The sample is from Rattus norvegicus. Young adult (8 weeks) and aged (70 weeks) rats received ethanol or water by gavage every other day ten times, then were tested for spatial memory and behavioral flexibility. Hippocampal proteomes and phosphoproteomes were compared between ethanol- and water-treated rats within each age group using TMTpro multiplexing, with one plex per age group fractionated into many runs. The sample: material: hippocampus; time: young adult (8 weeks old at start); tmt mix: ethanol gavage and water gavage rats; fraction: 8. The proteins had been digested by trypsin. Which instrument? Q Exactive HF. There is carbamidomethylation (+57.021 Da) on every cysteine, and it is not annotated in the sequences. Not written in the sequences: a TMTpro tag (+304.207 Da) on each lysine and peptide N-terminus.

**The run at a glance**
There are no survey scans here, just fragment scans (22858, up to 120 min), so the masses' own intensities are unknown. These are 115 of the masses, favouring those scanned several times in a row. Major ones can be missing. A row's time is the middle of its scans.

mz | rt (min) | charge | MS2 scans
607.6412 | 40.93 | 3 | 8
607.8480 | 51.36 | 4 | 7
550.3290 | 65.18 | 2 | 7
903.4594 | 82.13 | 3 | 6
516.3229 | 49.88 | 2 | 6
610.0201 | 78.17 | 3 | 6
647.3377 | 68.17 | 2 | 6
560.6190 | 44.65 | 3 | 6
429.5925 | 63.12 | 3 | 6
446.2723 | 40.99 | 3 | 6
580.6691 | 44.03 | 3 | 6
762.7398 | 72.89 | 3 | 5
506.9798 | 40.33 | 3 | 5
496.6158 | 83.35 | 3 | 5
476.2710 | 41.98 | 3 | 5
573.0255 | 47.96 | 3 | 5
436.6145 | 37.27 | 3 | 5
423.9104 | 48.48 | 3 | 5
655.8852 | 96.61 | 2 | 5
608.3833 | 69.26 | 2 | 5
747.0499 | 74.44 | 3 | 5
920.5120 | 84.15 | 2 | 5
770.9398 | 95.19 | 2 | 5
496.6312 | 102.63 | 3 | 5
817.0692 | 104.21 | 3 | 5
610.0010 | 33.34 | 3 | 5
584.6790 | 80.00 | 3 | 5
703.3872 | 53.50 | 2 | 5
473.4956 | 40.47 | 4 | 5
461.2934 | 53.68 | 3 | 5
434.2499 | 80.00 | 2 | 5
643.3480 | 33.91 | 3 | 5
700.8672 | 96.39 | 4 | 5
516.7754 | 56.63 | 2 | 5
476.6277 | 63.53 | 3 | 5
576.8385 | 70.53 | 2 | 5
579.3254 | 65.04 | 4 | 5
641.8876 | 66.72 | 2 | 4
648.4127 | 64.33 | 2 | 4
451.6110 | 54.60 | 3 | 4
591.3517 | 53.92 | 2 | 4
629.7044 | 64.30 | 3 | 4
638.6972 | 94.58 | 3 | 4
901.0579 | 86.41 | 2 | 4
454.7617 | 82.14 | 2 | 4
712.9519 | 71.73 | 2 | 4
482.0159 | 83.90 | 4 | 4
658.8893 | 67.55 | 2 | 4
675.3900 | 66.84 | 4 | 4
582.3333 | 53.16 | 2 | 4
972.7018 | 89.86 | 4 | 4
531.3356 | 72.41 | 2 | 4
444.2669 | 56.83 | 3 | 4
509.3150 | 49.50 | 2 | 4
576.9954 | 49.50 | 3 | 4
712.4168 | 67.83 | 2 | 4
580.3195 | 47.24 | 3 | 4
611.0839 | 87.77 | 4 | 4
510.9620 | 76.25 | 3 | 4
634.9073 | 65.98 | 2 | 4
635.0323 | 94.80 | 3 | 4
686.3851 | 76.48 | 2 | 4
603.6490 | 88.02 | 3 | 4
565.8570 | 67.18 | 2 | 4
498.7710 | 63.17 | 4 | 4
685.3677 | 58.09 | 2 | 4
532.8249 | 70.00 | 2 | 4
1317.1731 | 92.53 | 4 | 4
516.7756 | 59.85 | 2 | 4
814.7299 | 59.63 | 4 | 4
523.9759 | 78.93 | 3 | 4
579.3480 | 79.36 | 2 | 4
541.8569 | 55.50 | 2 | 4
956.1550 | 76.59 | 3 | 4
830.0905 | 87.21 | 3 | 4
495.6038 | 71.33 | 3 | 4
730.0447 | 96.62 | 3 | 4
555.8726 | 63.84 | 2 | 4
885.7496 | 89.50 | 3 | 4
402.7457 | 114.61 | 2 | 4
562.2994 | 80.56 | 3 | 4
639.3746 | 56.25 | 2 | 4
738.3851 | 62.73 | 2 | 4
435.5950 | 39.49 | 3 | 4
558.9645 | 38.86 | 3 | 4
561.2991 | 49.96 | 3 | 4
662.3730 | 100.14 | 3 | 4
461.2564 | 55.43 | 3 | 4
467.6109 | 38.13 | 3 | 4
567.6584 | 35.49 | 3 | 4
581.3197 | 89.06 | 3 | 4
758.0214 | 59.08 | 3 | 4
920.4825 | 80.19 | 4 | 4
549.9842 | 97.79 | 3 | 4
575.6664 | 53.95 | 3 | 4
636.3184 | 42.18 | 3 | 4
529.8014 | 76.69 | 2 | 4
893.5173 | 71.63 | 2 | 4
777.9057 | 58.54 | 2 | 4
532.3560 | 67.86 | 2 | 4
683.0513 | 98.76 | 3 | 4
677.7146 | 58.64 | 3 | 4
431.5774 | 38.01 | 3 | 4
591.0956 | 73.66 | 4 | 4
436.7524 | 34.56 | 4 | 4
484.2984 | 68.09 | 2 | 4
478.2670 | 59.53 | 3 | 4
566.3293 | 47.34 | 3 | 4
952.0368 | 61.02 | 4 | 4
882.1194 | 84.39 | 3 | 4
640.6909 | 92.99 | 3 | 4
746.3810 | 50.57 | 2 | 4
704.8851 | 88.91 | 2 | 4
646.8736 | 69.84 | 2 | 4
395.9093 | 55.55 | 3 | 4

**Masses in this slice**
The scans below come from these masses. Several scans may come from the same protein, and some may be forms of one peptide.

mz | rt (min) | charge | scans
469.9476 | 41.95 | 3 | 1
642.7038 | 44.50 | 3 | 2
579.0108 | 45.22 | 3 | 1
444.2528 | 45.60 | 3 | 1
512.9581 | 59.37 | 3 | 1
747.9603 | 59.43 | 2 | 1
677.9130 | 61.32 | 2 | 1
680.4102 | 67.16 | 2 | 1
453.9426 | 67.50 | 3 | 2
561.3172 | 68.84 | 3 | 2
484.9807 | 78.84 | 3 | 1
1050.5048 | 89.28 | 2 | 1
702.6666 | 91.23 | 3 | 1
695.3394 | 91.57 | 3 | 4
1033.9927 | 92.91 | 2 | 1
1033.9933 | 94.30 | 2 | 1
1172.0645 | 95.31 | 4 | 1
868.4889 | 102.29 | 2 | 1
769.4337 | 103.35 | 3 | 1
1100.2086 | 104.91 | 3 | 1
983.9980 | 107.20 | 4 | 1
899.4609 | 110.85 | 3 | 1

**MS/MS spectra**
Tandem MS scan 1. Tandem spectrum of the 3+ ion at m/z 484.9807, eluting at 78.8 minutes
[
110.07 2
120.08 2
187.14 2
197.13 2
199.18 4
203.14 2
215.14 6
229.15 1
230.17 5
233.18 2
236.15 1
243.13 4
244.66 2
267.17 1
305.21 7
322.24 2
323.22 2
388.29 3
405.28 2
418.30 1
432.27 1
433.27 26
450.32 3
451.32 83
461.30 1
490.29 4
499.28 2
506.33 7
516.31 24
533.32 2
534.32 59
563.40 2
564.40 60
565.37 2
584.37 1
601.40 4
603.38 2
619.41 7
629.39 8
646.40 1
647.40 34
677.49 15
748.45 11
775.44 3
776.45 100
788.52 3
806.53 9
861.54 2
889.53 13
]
Peptide call: QTIELLK (prob. 50%); QTLEILK (prob. 50%)
Mass alone cannot separate the I and L versions.
Labelled peaks for the leading candidate: 187.14 is TI-CO internal, 197.13 is TI-H2O internal, 215.14 is TI internal, 243.13 is IE internal, 305.21 is whole tag, 405.28 is a1, 433.27 is b1, 451.32 is y1, 506.33 is a2, 516.31 is b2-H2O, 534.32 is b2, 564.40 is y2, 619.41 is a3, 629.39 is b3-H2O, 647.40 is b3, 677.49 is y3, 748.45 is a4, 776.45 is b4, 788.52 is y4-H2O, 806.53 is y4, 861.54 is a5, 889.53 is b5

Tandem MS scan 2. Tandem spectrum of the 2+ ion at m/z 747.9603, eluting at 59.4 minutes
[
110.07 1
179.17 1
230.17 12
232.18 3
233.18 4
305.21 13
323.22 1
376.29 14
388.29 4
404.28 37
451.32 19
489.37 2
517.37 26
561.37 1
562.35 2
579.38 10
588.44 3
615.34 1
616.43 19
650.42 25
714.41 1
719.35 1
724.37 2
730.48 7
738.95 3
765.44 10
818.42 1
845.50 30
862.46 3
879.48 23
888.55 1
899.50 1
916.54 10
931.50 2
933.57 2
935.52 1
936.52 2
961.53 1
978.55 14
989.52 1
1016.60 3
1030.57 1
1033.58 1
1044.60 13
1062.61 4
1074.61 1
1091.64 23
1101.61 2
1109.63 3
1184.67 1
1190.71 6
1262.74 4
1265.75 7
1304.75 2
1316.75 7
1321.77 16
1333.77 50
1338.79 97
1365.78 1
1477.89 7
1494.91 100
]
Peptide call: VLVNDAQK (prob. 99%)
Labelled peaks: 305.21 is whole tag, 376.29 is a1, 404.28 is b1, 451.32 is y1, 489.37 is a2, 517.37 is b2, 561.37 is y2-H2O, 562.35 is y2-NH3, 579.38 is y2, 588.44 is a3, 616.43 is b3, 650.42 is y3, 730.48 is b4, 738.95 is precursor-H2O++, 765.44 is y4, 845.50 is b5, 862.46 is y5-NH3, 879.48 is y5, 888.55 is a6, 916.54 is b6, 961.53 is y6-NH3, 978.55 is y6, 1016.60 is a7, 1044.60 is b7, 1074.61 is y7-NH3, 1091.64 is y7, 1494.91 is precursor

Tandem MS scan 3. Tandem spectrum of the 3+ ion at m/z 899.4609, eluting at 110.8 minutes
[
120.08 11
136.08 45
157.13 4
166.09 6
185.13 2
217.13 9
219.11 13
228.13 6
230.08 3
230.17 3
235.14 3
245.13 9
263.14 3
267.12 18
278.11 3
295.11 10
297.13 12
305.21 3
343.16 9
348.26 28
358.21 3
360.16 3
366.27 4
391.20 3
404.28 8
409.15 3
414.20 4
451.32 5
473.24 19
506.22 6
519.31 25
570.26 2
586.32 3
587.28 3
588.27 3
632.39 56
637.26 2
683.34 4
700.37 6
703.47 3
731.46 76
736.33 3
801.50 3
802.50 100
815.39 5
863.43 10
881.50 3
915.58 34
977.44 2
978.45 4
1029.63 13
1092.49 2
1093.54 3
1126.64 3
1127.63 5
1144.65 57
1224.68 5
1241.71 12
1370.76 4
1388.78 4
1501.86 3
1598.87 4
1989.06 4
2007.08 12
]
Peptide call: VDIVAINDPFIDLNYMVYMF (prob. 99%)
Labelled peaks: 120.08 is immonium F, 136.08 is immonium Y, 157.13 is AI-CO internal, 166.09 is y1, 185.13 is AI internal, 217.13 is PF-CO internal, 228.13 is IN internal, 230.08 is ND internal, 235.14 is VY-CO internal, 245.13 is PF internal, 263.14 is VY internal, 267.12 is YM-CO internal, 278.11 is NY internal, 295.11 is YM internal, 297.13 is y2, 305.21 is whole tag, 343.16 is IND internal, 358.21 is PFI internal, 360.16 is DPF internal, 391.20 is LNY internal, 404.28 is b1, 409.15 is NYM internal, 414.20 is AIND internal, 473.24 is DPFI internal, 506.22 is DLNY internal, 519.31 is b2, 586.32 is PFIDL internal, 632.39 is b3, 700.37 is PFIDLN internal, 703.47 is a4, 731.46 is b4, 802.50 is b5, 915.58 is b6, 1029.63 is b7, 1126.64 is b8-H2O, 1127.63 is b8-NH3, 1144.65 is b8, 1224.68 is b9-NH3, 1241.71 is b9, 1370.76 is b10-H2O, 1388.78 is b10, 1501.86 is b11, 1598.87 is b12-H2O, 1989.06 is b15-H2O, 2007.08 is b15

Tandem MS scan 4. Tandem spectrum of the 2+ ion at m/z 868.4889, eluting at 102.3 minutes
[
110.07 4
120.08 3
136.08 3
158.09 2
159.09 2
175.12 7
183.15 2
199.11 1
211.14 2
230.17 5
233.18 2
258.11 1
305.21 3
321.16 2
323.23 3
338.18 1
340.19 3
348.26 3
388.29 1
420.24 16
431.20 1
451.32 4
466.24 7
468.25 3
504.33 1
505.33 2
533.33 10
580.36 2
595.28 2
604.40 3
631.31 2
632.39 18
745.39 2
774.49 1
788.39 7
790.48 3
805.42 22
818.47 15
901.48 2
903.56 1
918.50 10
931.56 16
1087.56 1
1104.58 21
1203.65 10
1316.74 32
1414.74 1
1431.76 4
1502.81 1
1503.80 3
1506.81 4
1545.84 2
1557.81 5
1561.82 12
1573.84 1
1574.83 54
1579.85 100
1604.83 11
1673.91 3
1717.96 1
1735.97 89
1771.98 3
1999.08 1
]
Peptide call: DLVWLPIEQYR (prob. 99%)
Labelled peaks: 136.08 is immonium Y, 158.09 is y1-NH3, 159.09 is immonium W, 175.12 is y1, 305.21 is whole tag, 321.16 is y2-NH3, 338.18 is y2, 340.19 is PIE internal, 420.24 is b1, 466.24 is y3, 468.25 is PIEQ internal, 505.33 is a2, 533.33 is b2, 595.28 is y4, 604.40 is a3, 631.31 is PIEQY internal, 632.39 is b3, 788.39 is y6-NH3, 790.48 is a4, 805.42 is y6, 818.47 is b4, 901.48 is y7-NH3, 903.56 is a5, 918.50 is y7, 931.56 is b5, 1087.56 is y8-NH3, 1104.58 is y8, 1203.65 is y9, 1316.74 is y10, 1735.97 is precursor

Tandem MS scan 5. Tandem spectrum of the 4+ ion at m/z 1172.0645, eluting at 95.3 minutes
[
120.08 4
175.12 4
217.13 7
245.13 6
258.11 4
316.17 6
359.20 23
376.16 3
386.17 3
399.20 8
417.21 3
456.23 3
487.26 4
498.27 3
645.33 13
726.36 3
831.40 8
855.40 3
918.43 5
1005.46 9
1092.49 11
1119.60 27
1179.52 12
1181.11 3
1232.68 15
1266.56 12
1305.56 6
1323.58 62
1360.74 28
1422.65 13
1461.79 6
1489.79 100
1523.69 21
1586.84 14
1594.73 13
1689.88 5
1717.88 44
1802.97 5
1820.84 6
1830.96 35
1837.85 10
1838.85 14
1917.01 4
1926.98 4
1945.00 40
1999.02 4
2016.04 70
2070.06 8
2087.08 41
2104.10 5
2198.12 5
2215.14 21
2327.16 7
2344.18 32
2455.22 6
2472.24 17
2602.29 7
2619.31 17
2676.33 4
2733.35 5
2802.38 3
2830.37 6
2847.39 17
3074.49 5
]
Peptide call: no confident match

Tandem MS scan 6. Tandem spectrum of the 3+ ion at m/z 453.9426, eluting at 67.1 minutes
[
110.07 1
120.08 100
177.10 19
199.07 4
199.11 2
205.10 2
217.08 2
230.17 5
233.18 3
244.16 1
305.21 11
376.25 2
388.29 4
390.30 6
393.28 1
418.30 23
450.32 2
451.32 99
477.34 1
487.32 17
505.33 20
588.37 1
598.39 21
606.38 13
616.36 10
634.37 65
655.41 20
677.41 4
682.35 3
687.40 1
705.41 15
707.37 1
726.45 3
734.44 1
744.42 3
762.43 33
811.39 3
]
Peptide call: LSEAGFK (prob. 99%)
Labelled peaks: 120.08 is immonium F, 177.10 is GF-CO internal, 199.07 is SE-H2O internal, 205.10 is GF internal, 217.08 is SE internal, 305.21 is whole tag, 390.30 is a1, 418.30 is b1, 451.32 is y1, 477.34 is a2, 487.32 is b2-H2O, 505.33 is b2, 598.39 is y2, 606.38 is a3, 616.36 is b3-H2O, 634.37 is b3, 655.41 is y3, 677.41 is a4, 687.40 is b4-H2O, 705.41 is b4, 726.45 is y4, 734.44 is a5, 744.42 is b5-H2O, 762.43 is b5

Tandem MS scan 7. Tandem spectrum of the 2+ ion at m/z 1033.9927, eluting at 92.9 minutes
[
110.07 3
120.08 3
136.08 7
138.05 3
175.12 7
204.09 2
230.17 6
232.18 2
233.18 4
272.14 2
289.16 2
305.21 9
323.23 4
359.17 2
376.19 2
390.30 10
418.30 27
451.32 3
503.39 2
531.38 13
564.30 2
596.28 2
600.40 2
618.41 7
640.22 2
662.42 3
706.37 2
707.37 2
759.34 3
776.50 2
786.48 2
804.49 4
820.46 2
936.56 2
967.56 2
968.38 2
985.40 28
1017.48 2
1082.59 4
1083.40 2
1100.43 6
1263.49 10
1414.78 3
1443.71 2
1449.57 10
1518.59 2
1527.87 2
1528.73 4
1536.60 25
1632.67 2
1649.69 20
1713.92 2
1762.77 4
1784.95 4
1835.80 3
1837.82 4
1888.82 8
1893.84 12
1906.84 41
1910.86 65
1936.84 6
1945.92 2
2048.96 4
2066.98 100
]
Peptide call: LISWYDN(-17.03)EYGYSNR (prob. 75%); anything else (prob. 25%)
Labelled peaks: 136.08 is immonium Y, 175.12 is y1, 272.14 is y2-NH3, 289.16 is y2, 305.21 is whole tag, 359.17 is y3-NH3, 376.19 is y3, 390.30 is a1, 418.30 is b1, 503.39 is a2, 531.38 is b2, 596.28 is y5, 600.40 is b3-H2O, 618.41 is b3, 759.34 is y6, 776.50 is a4, 786.48 is b4-H2O, 804.49 is b4, 967.56 is b5, 968.38 is y8-NH3, 985.40 is y8, 1082.59 is b6, 1083.40 is y9-NH3, 1100.43 is y9, 1263.49 is y10, 1449.57 is y11, 1518.59 is y12-H2O, 1528.73 is b10, 1536.60 is y12, 1632.67 is y13-NH3, 1649.69 is y13, 2066.98 is precursor

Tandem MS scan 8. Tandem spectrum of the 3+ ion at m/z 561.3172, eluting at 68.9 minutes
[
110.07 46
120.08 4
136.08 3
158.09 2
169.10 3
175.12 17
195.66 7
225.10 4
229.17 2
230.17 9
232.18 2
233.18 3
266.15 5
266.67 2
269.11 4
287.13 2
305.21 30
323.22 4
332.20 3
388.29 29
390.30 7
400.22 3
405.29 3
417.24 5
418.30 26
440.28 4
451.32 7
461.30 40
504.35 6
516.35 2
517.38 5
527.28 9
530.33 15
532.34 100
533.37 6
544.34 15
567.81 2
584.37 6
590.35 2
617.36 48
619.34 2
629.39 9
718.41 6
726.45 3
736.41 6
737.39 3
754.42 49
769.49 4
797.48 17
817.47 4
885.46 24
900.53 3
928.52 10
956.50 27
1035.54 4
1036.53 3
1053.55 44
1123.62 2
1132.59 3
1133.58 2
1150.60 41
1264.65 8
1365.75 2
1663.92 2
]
Peptide call: INPPAMHSILER (prob. 99%)
Labelled peaks: 110.07 is immonium H, 158.09 is y1-NH3, 169.10 is PA internal, 175.12 is y1, 225.10 is HS internal, 266.15 is PPA internal, 269.11 is MH internal, 287.13 is y2-NH3, 305.21 is whole tag, 390.30 is a1, 400.22 is y3-NH3, 417.24 is y3, 418.30 is b1, 504.35 is a2, 527.28 is y9++, 530.33 is y4, 532.34 is b2, 567.81 is b8-H2O++, 617.36 is y5, 629.39 is b3, 726.45 is b4, 736.41 is y6-H2O, 737.39 is y6-NH3, 754.42 is y6, 769.49 is a5, 797.48 is b5, 885.46 is y7, 900.53 is a6, 928.52 is b6, 956.50 is y8, 1035.54 is y9-H2O, 1036.53 is y9-NH3, 1053.55 is y9, 1132.59 is y10-H2O, 1133.58 is y10-NH3, 1150.60 is y10, 1264.65 is y11

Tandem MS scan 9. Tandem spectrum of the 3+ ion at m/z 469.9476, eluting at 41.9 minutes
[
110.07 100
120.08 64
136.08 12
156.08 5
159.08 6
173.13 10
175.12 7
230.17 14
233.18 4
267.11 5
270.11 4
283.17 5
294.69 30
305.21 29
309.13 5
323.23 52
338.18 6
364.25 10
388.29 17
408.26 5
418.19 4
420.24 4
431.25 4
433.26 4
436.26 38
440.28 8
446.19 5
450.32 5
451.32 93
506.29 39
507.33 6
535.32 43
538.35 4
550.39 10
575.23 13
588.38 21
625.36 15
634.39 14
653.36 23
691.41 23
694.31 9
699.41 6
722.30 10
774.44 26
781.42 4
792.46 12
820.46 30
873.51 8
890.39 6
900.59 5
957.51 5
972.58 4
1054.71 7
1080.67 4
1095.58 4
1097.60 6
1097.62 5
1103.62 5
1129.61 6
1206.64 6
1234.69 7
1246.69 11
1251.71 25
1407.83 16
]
Peptide call: MVVGEHK (prob. 99%)
Labelled peaks: 110.07 is immonium H, 267.11 is EH internal, 294.69 is y2++, 305.21 is whole tag, 408.26 is a1, 436.26 is b1, 451.32 is y1, 507.33 is a2, 535.32 is b2, 588.38 is y2, 634.39 is b3, 691.41 is b4, 699.41 is y3-H2O, 774.44 is y4, 792.46 is a5, 820.46 is b5, 873.51 is y5, 957.51 is b6, 972.58 is y6, 1407.83 is precursor

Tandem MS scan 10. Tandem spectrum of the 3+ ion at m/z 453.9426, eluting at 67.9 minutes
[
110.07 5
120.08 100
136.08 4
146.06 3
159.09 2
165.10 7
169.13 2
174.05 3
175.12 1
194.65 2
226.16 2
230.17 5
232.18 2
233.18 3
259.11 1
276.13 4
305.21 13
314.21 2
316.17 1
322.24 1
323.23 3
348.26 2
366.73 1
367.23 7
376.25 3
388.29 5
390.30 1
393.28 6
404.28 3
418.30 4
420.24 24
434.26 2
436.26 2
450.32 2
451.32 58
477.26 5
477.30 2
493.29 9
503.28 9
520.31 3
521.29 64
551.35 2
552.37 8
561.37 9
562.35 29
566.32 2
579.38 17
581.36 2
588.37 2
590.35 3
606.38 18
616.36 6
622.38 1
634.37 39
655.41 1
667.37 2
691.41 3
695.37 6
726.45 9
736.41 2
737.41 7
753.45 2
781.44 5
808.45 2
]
Same precursor as scan 6. Shared peaks include that scan's b1, b3, y1, y3 and y4.
Peptide call: LSEAGFK (prob. 70%); anything else (prob. 30%)
Labelled peaks: 120.08 is immonium F, 226.16 is y1++, 276.13 is AGF internal, 305.21 is whole tag, 390.30 is a1, 418.30 is b1, 451.32 is y1, 581.36 is y2-NH3, 606.38 is a3, 616.36 is b3-H2O, 634.37 is b3, 655.41 is y3, 726.45 is y4

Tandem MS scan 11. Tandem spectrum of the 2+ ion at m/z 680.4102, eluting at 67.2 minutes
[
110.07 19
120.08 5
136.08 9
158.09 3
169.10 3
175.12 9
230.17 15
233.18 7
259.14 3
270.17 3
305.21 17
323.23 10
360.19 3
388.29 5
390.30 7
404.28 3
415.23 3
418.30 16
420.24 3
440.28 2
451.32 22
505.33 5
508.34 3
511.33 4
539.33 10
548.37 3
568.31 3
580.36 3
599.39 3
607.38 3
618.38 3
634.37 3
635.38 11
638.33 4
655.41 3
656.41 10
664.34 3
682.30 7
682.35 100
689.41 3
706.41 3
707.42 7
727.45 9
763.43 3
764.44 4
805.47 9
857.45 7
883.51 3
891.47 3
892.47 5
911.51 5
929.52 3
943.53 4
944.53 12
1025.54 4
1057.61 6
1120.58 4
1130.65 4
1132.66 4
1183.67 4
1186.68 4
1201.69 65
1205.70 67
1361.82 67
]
The same neutral mass as scan 6, in a different charge state and at about the same time. Shared peaks include that scan's b1, b2, b3, y1 and y3.
Peptide call: LSEAGFK (prob. 90%)
Labelled peaks: 120.08 is immonium F, 305.21 is whole tag, 390.30 is a1, 418.30 is b1, 451.32 is y1, 505.33 is b2, 634.37 is b3, 655.41 is y3

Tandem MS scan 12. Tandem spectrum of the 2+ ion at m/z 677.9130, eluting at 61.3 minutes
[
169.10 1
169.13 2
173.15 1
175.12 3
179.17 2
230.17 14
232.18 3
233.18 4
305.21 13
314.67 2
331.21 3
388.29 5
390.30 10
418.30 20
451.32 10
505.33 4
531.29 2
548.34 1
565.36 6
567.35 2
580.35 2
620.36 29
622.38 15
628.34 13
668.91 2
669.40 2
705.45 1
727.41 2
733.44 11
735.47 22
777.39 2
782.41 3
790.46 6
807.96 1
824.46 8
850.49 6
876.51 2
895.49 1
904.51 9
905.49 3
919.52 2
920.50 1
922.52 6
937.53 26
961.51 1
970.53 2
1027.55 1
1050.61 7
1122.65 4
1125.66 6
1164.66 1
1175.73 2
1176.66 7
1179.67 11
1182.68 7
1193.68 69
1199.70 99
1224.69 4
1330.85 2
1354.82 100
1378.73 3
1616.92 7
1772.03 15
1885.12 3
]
Peptide call: ISDLGNK (prob. 95%); LSDIGNK (prob. 5%)
Mass alone cannot separate the I and L versions.
Labelled peaks for the leading candidate: 305.21 is whole tag, 390.30 is a1, 418.30 is b1, 451.32 is y1, 505.33 is b2, 548.34 is y2-NH3, 565.36 is y2, 620.36 is b3, 622.38 is y3, 668.91 is precursor-H2O++, 669.40 is precursor-NH3++, 705.45 is a4, 733.44 is b4, 735.47 is y4, 790.46 is b5, 850.49 is y5, 876.51 is a6, 904.51 is b6, 919.52 is y6-H2O, 920.50 is y6-NH3, 937.53 is y6, 1354.82 is precursor

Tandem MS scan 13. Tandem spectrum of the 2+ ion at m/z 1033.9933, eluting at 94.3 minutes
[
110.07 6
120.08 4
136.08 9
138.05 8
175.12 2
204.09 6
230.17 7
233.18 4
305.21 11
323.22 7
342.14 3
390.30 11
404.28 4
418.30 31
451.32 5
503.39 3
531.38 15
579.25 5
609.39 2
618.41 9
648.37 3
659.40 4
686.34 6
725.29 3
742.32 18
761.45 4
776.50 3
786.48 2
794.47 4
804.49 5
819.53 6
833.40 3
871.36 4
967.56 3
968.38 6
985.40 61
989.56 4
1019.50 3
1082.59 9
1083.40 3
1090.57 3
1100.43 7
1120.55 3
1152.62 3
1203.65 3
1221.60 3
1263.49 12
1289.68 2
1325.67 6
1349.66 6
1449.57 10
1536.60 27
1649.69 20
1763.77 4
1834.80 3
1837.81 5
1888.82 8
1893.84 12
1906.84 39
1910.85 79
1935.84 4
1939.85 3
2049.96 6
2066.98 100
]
Peptide call: LISWYDNEYGYSN(-17.03)R (prob. 75%); anything else (prob. 25%)
Labelled peaks: 136.08 is immonium Y, 175.12 is y1, 305.21 is whole tag, 342.14 is y3-NH3, 390.30 is a1, 418.30 is b1, 503.39 is a2, 531.38 is b2, 579.25 is y5, 618.41 is b3, 725.29 is y11++, 742.32 is y6, 776.50 is a4, 786.48 is b4-H2O, 804.49 is b4, 871.36 is y7, 967.56 is b5, 968.38 is y8-NH3, 985.40 is y8, 1082.59 is b6, 1083.40 is y9-NH3, 1100.43 is y9, 1263.49 is y10, 1325.67 is b8, 1449.57 is y11, 1536.60 is y12, 1649.69 is y13, 2066.98 is precursor

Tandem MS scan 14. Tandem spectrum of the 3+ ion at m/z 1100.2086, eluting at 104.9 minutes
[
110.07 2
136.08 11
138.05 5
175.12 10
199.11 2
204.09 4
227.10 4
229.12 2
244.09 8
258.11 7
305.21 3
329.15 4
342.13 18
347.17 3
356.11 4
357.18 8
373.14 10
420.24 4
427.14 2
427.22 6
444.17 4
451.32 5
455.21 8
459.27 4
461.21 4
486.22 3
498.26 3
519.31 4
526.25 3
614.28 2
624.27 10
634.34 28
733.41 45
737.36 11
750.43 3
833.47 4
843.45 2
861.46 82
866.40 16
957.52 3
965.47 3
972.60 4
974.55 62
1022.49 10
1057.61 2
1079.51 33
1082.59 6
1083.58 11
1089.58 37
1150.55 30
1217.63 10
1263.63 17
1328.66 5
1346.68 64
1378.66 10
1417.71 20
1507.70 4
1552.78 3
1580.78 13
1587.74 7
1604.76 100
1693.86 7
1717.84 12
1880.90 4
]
Peptide call: unassigned

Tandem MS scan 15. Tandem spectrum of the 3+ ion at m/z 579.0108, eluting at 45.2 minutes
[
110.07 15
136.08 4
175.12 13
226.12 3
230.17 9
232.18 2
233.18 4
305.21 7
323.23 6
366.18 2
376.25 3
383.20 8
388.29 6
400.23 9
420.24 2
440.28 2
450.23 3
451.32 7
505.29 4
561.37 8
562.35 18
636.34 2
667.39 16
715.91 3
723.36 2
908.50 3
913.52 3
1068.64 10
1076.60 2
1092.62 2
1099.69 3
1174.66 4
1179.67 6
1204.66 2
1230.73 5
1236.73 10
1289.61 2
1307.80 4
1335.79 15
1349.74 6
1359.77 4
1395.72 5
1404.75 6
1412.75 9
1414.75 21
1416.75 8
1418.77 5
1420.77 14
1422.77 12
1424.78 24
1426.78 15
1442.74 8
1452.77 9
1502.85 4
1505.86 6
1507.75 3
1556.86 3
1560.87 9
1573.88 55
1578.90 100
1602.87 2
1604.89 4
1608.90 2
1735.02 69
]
Peptide call: AEMKPAVPQR (prob. 99%)
Labelled peaks: 175.12 is y1, 305.21 is whole tag, 376.25 is b1, 383.20 is y3-NH3, 400.23 is y3, 505.29 is b2, 636.34 is b3, 667.39 is y6, 1068.64 is b4, 1099.69 is y7, 1230.73 is y8, 1236.73 is b6, 1307.80 is a7, 1335.79 is b7, 1359.77 is y9, 1735.02 is precursor

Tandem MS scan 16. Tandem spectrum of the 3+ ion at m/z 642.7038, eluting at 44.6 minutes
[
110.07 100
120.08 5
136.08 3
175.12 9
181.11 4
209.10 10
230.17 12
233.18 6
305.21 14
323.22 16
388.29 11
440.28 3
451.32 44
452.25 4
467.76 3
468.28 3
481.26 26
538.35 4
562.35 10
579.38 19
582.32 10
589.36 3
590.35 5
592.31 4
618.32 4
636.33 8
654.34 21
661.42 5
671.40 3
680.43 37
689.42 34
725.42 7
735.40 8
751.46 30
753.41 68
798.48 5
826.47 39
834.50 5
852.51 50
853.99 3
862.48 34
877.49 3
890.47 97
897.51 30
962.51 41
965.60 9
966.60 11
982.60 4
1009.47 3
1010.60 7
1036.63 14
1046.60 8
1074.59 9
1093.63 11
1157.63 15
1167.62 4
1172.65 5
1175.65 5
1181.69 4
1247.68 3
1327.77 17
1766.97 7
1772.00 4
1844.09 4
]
Peptide call: M(+15.99)TTVHAITATQK (prob. 99%)
Labelled peaks: 110.07 is immonium H, 181.11 is HA-CO internal, 209.10 is HA internal, 305.21 is whole tag, 451.32 is y1, 452.25 is b1, 481.26 is b6++, 562.35 is y2-NH3, 579.38 is y2, 590.35 is b3-CH4SO, 636.33 is b3-H2O, 654.34 is b3, 680.43 is y3, 689.42 is b4-CH4SO, 725.42 is a4, 735.40 is b4-H2O, 751.46 is y4, 753.41 is b4, 826.47 is b5-CH4SO, 834.50 is y5-H2O, 852.51 is y5, 862.48 is a5, 890.47 is b5, 897.51 is b6-CH4SO, 965.60 is y6, 1010.60 is b7-CH4SO, 1036.63 is y7, 1046.60 is a7, 1074.59 is b7, 1157.63 is b8-H2O, 1175.65 is b8

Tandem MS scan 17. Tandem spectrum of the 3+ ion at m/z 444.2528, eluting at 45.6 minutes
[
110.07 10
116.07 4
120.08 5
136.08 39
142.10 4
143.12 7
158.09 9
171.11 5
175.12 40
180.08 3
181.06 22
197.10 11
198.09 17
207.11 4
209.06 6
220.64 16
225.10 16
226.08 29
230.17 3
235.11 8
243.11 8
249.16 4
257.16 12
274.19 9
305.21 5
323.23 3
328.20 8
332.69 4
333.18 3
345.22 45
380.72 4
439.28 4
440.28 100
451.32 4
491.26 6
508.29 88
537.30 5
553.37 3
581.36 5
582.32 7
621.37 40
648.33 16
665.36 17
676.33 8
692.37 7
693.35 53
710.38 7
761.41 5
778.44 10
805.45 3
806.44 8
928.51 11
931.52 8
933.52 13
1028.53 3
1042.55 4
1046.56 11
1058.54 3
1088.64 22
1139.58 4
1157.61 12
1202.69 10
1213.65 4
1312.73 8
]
Peptide call: QNYLYAVR (prob. 99%)
Labelled peaks: 136.08 is immonium Y, 143.12 is AV-CO internal, 158.09 is y1-NH3, 171.11 is AV internal, 175.12 is y1, 207.11 is YA-CO internal, 235.11 is YA internal, 257.16 is y2-NH3, 274.19 is y2, 305.21 is whole tag, 328.20 is y3-NH3, 345.22 is y3, 491.26 is y4-NH3, 508.29 is y4, 621.37 is y5, 692.37 is b3-H2O, 693.35 is b3-NH3, 710.38 is b3, 805.45 is b4-H2O, 806.44 is b4-NH3

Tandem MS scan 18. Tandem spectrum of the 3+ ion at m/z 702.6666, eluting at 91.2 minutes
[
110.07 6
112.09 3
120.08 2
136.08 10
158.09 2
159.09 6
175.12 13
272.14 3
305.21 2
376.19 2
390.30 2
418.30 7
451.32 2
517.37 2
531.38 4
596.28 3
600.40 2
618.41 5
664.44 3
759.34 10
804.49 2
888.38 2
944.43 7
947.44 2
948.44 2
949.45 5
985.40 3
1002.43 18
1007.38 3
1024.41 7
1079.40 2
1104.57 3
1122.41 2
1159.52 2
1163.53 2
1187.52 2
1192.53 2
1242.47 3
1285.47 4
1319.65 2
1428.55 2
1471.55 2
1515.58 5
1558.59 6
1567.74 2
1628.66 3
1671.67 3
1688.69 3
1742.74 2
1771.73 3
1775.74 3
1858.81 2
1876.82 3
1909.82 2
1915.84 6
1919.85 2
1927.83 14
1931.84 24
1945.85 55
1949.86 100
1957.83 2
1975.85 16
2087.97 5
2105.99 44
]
Peptide call: LISWYDNEYGYSNR plus a sodium ion in place of a proton (+21.982 Da), site not determined (prob. 90%)
Labelled peaks: 112.09 is immonium R-NH3, 136.08 is immonium Y, 158.09 is y1-NH3, 159.09 is immonium W, 175.12 is y1, 272.14 is y2-NH3, 305.21 is whole tag, 376.19 is y3, 390.30 is a1, 418.30 is b1, 531.38 is b2, 596.28 is y5, 600.40 is b3-H2O, 618.41 is b3, 759.34 is y6, 804.49 is b4, 888.38 is y7, 985.40 is y8-NH3, 1002.43 is y8, 1104.57 is b6, 1122.41 is y9-NH3, 1285.47 is y10-NH3, 1471.55 is y11-NH3, 1558.59 is y12-NH3, 1567.74 is b10, 1671.67 is y13-NH3, 1688.69 is y13, 2105.99 is precursor

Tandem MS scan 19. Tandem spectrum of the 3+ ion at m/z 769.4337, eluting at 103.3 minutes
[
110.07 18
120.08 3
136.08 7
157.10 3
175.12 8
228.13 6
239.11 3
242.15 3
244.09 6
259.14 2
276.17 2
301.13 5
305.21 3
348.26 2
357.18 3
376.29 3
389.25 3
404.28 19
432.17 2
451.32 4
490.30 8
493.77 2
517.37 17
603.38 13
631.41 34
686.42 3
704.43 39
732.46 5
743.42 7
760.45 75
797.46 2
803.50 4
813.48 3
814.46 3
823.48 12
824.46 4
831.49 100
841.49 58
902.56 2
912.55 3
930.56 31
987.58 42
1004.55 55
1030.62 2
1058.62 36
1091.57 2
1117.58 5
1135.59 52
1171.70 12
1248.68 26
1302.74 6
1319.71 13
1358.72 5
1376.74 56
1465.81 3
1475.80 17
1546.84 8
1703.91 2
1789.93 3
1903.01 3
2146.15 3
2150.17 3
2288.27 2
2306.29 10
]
Peptide call: VLNEAVGALMYHTITLTR (prob. 99%)
Labelled peaks: 110.07 is immonium H, 136.08 is immonium Y, 157.10 is VG internal, 175.12 is y1, 228.13 is LN internal, 239.11 is HT internal, 242.15 is GAL internal, 244.09 is NE internal, 259.14 is y2-NH3, 276.17 is y2, 301.13 is YH internal, 305.21 is whole tag, 357.18 is LNE internal, 376.29 is a1, 389.25 is y3, 404.28 is b1, 432.17 is MYH internal, 490.30 is y4, 493.77 is y8-H2O++, 517.37 is b2, 603.38 is y5, 631.41 is b3, 686.42 is y6-H2O, 704.43 is y6, 732.46 is a4, 743.42 is b4-NH3, 760.45 is b4, 803.50 is a5, 813.48 is b5-H2O, 814.46 is b5-NH3, 823.48 is y7-H2O, 824.46 is y7-NH3, 831.49 is b5, 841.49 is y7, 902.56 is a6, 912.55 is b6-H2O, 930.56 is b6, 987.58 is b7, 1004.55 is y8, 1030.62 is a8, 1058.62 is b8, 1117.58 is y9-H2O, 1135.59 is y9, 1171.70 is b9, 1248.68 is y10, 1302.74 is b10, 1319.71 is y11, 1358.72 is y12-H2O, 1376.74 is y12, 1465.81 is b11, 1475.80 is y13, 1546.84 is y14, 1703.91 is b13, 1789.93 is y16, 1903.01 is y17, 2306.29 is precursor

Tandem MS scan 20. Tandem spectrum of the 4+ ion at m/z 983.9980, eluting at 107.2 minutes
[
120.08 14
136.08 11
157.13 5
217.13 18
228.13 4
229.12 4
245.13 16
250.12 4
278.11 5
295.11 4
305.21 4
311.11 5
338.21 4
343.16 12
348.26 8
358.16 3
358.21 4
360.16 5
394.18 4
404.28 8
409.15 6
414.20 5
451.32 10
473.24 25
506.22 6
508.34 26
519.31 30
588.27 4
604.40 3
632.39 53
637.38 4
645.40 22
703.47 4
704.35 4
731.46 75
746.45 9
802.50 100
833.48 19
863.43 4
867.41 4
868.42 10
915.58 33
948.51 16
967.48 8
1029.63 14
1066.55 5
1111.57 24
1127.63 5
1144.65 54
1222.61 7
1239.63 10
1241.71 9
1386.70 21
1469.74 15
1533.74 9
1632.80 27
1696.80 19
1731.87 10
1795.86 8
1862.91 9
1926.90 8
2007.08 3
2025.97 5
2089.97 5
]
Compared with scan 3, the neutral mass is about 1236.60 Da heavier. Recurring here: scan 3's b3, b4, b5, b6, b7, b8, b9 and b15. Shifted by that mass: that scan's y2 to 1533.74 (y10 here).
Peptide call: VDIVAINDPFIDLNYMVYM(+15.99)FQYDSTHGK (prob. 99%)
Labelled peaks: 120.08 is immonium F, 136.08 is immonium Y, 217.13 is PF-CO internal, 228.13 is IN internal, 229.12 is DI internal, 245.13 is PF internal, 250.12 is NY-CO internal, 278.11 is NY internal, 295.11 is YM internal, 305.21 is whole tag, 311.11 is YM(+15.99) internal, 343.16 is IND internal, 358.21 is PFI internal, 360.16 is DPF internal, 394.18 is YMV internal, 404.28 is b1, 409.15 is NYM internal, 414.20 is AIND internal, 451.32 is y1, 473.24 is DPFI internal, 506.22 is DLNY internal, 508.34 is y2, 519.31 is b2, 604.40 is a3, 632.39 is b3, 645.40 is y3, 703.47 is a4, 731.46 is b4, 746.45 is y4, 802.50 is b5, 833.48 is y5, 915.58 is b6, 948.51 is y6, 1029.63 is b7, 1111.57 is y7, 1127.63 is b8-NH3, 1144.65 is b8, 1222.61 is y8-NH3, 1239.63 is y8, 1241.71 is b9, 1386.70 is y9, 1469.74 is y10-CH4SO, 1533.74 is y10, 1632.80 is y11-CH4SO, 1696.80 is y11, 1731.87 is y12-CH4SO, 1795.86 is y12, 1862.91 is y13-CH4SO, 1926.90 is y13, 2007.08 is b15, 2025.97 is y14-CH4SO, 2089.97 is y14

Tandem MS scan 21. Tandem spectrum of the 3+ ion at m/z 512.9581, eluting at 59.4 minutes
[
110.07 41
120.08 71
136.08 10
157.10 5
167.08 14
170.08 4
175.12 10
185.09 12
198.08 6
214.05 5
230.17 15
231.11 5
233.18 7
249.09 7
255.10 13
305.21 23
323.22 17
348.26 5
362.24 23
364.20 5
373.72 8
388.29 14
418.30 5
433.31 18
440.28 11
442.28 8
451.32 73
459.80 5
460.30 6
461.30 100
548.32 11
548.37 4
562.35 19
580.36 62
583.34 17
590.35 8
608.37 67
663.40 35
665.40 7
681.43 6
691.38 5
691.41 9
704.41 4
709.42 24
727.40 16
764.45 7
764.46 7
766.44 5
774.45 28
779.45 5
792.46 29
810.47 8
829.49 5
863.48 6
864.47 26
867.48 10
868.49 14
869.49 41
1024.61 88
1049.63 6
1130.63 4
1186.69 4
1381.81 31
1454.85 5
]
Peptide call: GVFTTM(+15.99)EK (prob. 99%)
Labelled peaks: 120.08 is immonium F, 249.09 is TM(+15.99) internal, 305.21 is whole tag, 362.24 is b1, 364.20 is y3++, 433.31 is a2, 451.32 is y1, 461.30 is b2, 562.35 is y2-H2O, 580.36 is y2, 608.37 is b3, 663.40 is y3-CH4SO, 681.43 is a4, 691.41 is b4-H2O, 709.42 is b4, 727.40 is y3, 764.45 is y4-CH4SO, 792.46 is b5-H2O, 810.47 is b5

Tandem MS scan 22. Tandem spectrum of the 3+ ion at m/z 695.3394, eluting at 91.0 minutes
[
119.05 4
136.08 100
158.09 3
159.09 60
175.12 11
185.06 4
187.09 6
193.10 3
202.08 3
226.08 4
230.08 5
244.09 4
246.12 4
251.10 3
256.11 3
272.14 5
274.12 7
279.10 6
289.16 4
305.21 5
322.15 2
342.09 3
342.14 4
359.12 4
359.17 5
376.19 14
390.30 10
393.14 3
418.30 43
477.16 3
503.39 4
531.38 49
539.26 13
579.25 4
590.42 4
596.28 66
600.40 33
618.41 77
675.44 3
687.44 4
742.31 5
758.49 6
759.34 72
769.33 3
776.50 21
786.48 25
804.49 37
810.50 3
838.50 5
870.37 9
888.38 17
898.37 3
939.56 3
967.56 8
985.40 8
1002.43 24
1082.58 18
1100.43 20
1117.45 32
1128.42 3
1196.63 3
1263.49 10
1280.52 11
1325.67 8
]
Relative to scan 18, the neutral mass is about 21.98 Da lighter. The peaks in common include that scan's b3, b4, y1, y3, y5, y6, y7 and y8. Moved by the same mass: scan 18's b6 to 1082.58.
Peptide call: LISWYDNEYGYSNR (prob. 99%)
Labelled peaks: 136.08 is immonium Y, 158.09 is y1-NH3, 159.09 is immonium W, 175.12 is y1, 202.08 is SN internal, 226.08 is NE-H2O internal, 230.08 is DN internal, 244.09 is NE internal, 246.12 is SW-CO internal, 251.10 is YS internal, 256.11 is SW-H2O internal, 272.14 is y2-NH3, 274.12 is SW internal, 279.10 is YD internal, 289.16 is y2, 305.21 is whole tag, 359.12 is DNE internal, 359.17 is y3-NH3, 376.19 is y3, 390.30 is a1, 393.14 is YDN internal, 418.30 is b1, 503.39 is a2, 531.38 is b2, 539.26 is y4, 579.25 is y5-NH3, 590.42 is a3, 596.28 is y5, 600.40 is b3-H2O, 618.41 is b3, 742.31 is y6-NH3, 759.34 is y6, 776.50 is a4, 786.48 is b4-H2O, 804.49 is b4, 870.37 is y7-H2O, 888.38 is y7, 939.56 is a5, 967.56 is b5, 985.40 is y8-NH3, 1002.43 is y8, 1082.58 is b6, 1100.43 is y9-NH3, 1117.45 is y9, 1196.63 is b7, 1263.49 is y10-NH3, 1280.52 is y10, 1325.67 is b8

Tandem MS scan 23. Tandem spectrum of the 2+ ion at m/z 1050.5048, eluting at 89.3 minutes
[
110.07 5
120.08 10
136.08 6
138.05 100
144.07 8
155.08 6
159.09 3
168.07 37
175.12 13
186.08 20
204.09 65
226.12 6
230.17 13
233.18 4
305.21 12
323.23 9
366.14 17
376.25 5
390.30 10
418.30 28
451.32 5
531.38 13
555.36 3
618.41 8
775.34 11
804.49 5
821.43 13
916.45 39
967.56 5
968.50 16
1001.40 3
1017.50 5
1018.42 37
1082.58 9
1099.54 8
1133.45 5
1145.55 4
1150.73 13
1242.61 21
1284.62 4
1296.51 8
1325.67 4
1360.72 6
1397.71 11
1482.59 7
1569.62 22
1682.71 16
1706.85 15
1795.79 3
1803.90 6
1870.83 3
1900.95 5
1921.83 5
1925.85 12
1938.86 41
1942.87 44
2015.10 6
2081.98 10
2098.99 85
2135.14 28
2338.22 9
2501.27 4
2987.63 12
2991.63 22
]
Peptide call: unidentified

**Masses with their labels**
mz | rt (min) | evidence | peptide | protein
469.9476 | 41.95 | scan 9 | MVVGEHK | Wdr47
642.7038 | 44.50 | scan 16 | M(+15.99)TTVHAITATQK | Gapdh
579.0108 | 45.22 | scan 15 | AEMKPAVPQR | Atg2b
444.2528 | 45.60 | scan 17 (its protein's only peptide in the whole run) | QNYLYAVR | Ndufc2 (rests on one peptide)
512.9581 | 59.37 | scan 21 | GVFTTM(+15.99)EK | Gapdh
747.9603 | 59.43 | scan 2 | VLVNDAQK | Trim28
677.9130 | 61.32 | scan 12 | ISDLGNK | Wdr47
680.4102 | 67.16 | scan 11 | LSEAGFK | Wdr47
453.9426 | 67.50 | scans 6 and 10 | LSEAGFK | Wdr47
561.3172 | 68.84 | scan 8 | INPPAMHSILER | Atg2b
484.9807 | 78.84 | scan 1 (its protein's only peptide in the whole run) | QTIELLK (I or L uncertain) | Dnah9 (rests on one peptide)
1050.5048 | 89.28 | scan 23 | unknown | -
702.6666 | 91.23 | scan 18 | LISWYDNEYGYSNR with a sodium ion in place of a proton (+21.982 Da) (unlocalised) | Gapdh
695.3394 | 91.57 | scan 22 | LISWYDNEYGYSNR | Gapdh
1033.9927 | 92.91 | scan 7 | LISWYDN(-17.03)EYGYSNR (uncertain) | Gapdh, if the peptide is right
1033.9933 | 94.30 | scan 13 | LISWYDNEYGYSN(-17.03)R (uncertain) | Gapdh, if the peptide is right
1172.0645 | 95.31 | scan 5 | unknown | -
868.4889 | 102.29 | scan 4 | DLVWLPIEQYR | Atg2b
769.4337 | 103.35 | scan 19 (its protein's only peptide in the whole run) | VLNEAVGALMYHTITLTR | Ctbp1 (rests on one peptide)
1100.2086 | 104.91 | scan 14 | unknown | -
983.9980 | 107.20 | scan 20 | VDIVAINDPFIDLNYMVYM(+15.99)FQYDSTHGK | Gapdh
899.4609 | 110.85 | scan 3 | VDIVAINDPFIDLNYMVYMF | Gapdh

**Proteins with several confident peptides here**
- Scans 3, 16, 18, 20, 21 and 22: 5 peptides of Glyceraldehyde-3-phosphate dehydrogenase (Gapdh, P04797). These scans cover residues 26-53, 98-105, 173-184 and 308-321 of its 333 residues. Scans 7 and 13 may belong here too.
- Scans 4, 8 and 15: 3 peptides of Autophagy related 2B (Atg2b, F1MAF8). These scans cover residues 851-862, 1374-1383 and 1904-1914 of its 2076 residues.
- Scans 6, 9, 11 and 12: 3 peptides of WD repeat domain 47 (Wdr47, G3V9M3). These scans cover residues 189-195, 338-344 and 891-897 of its 928 residues. Scan 10 may belong here too.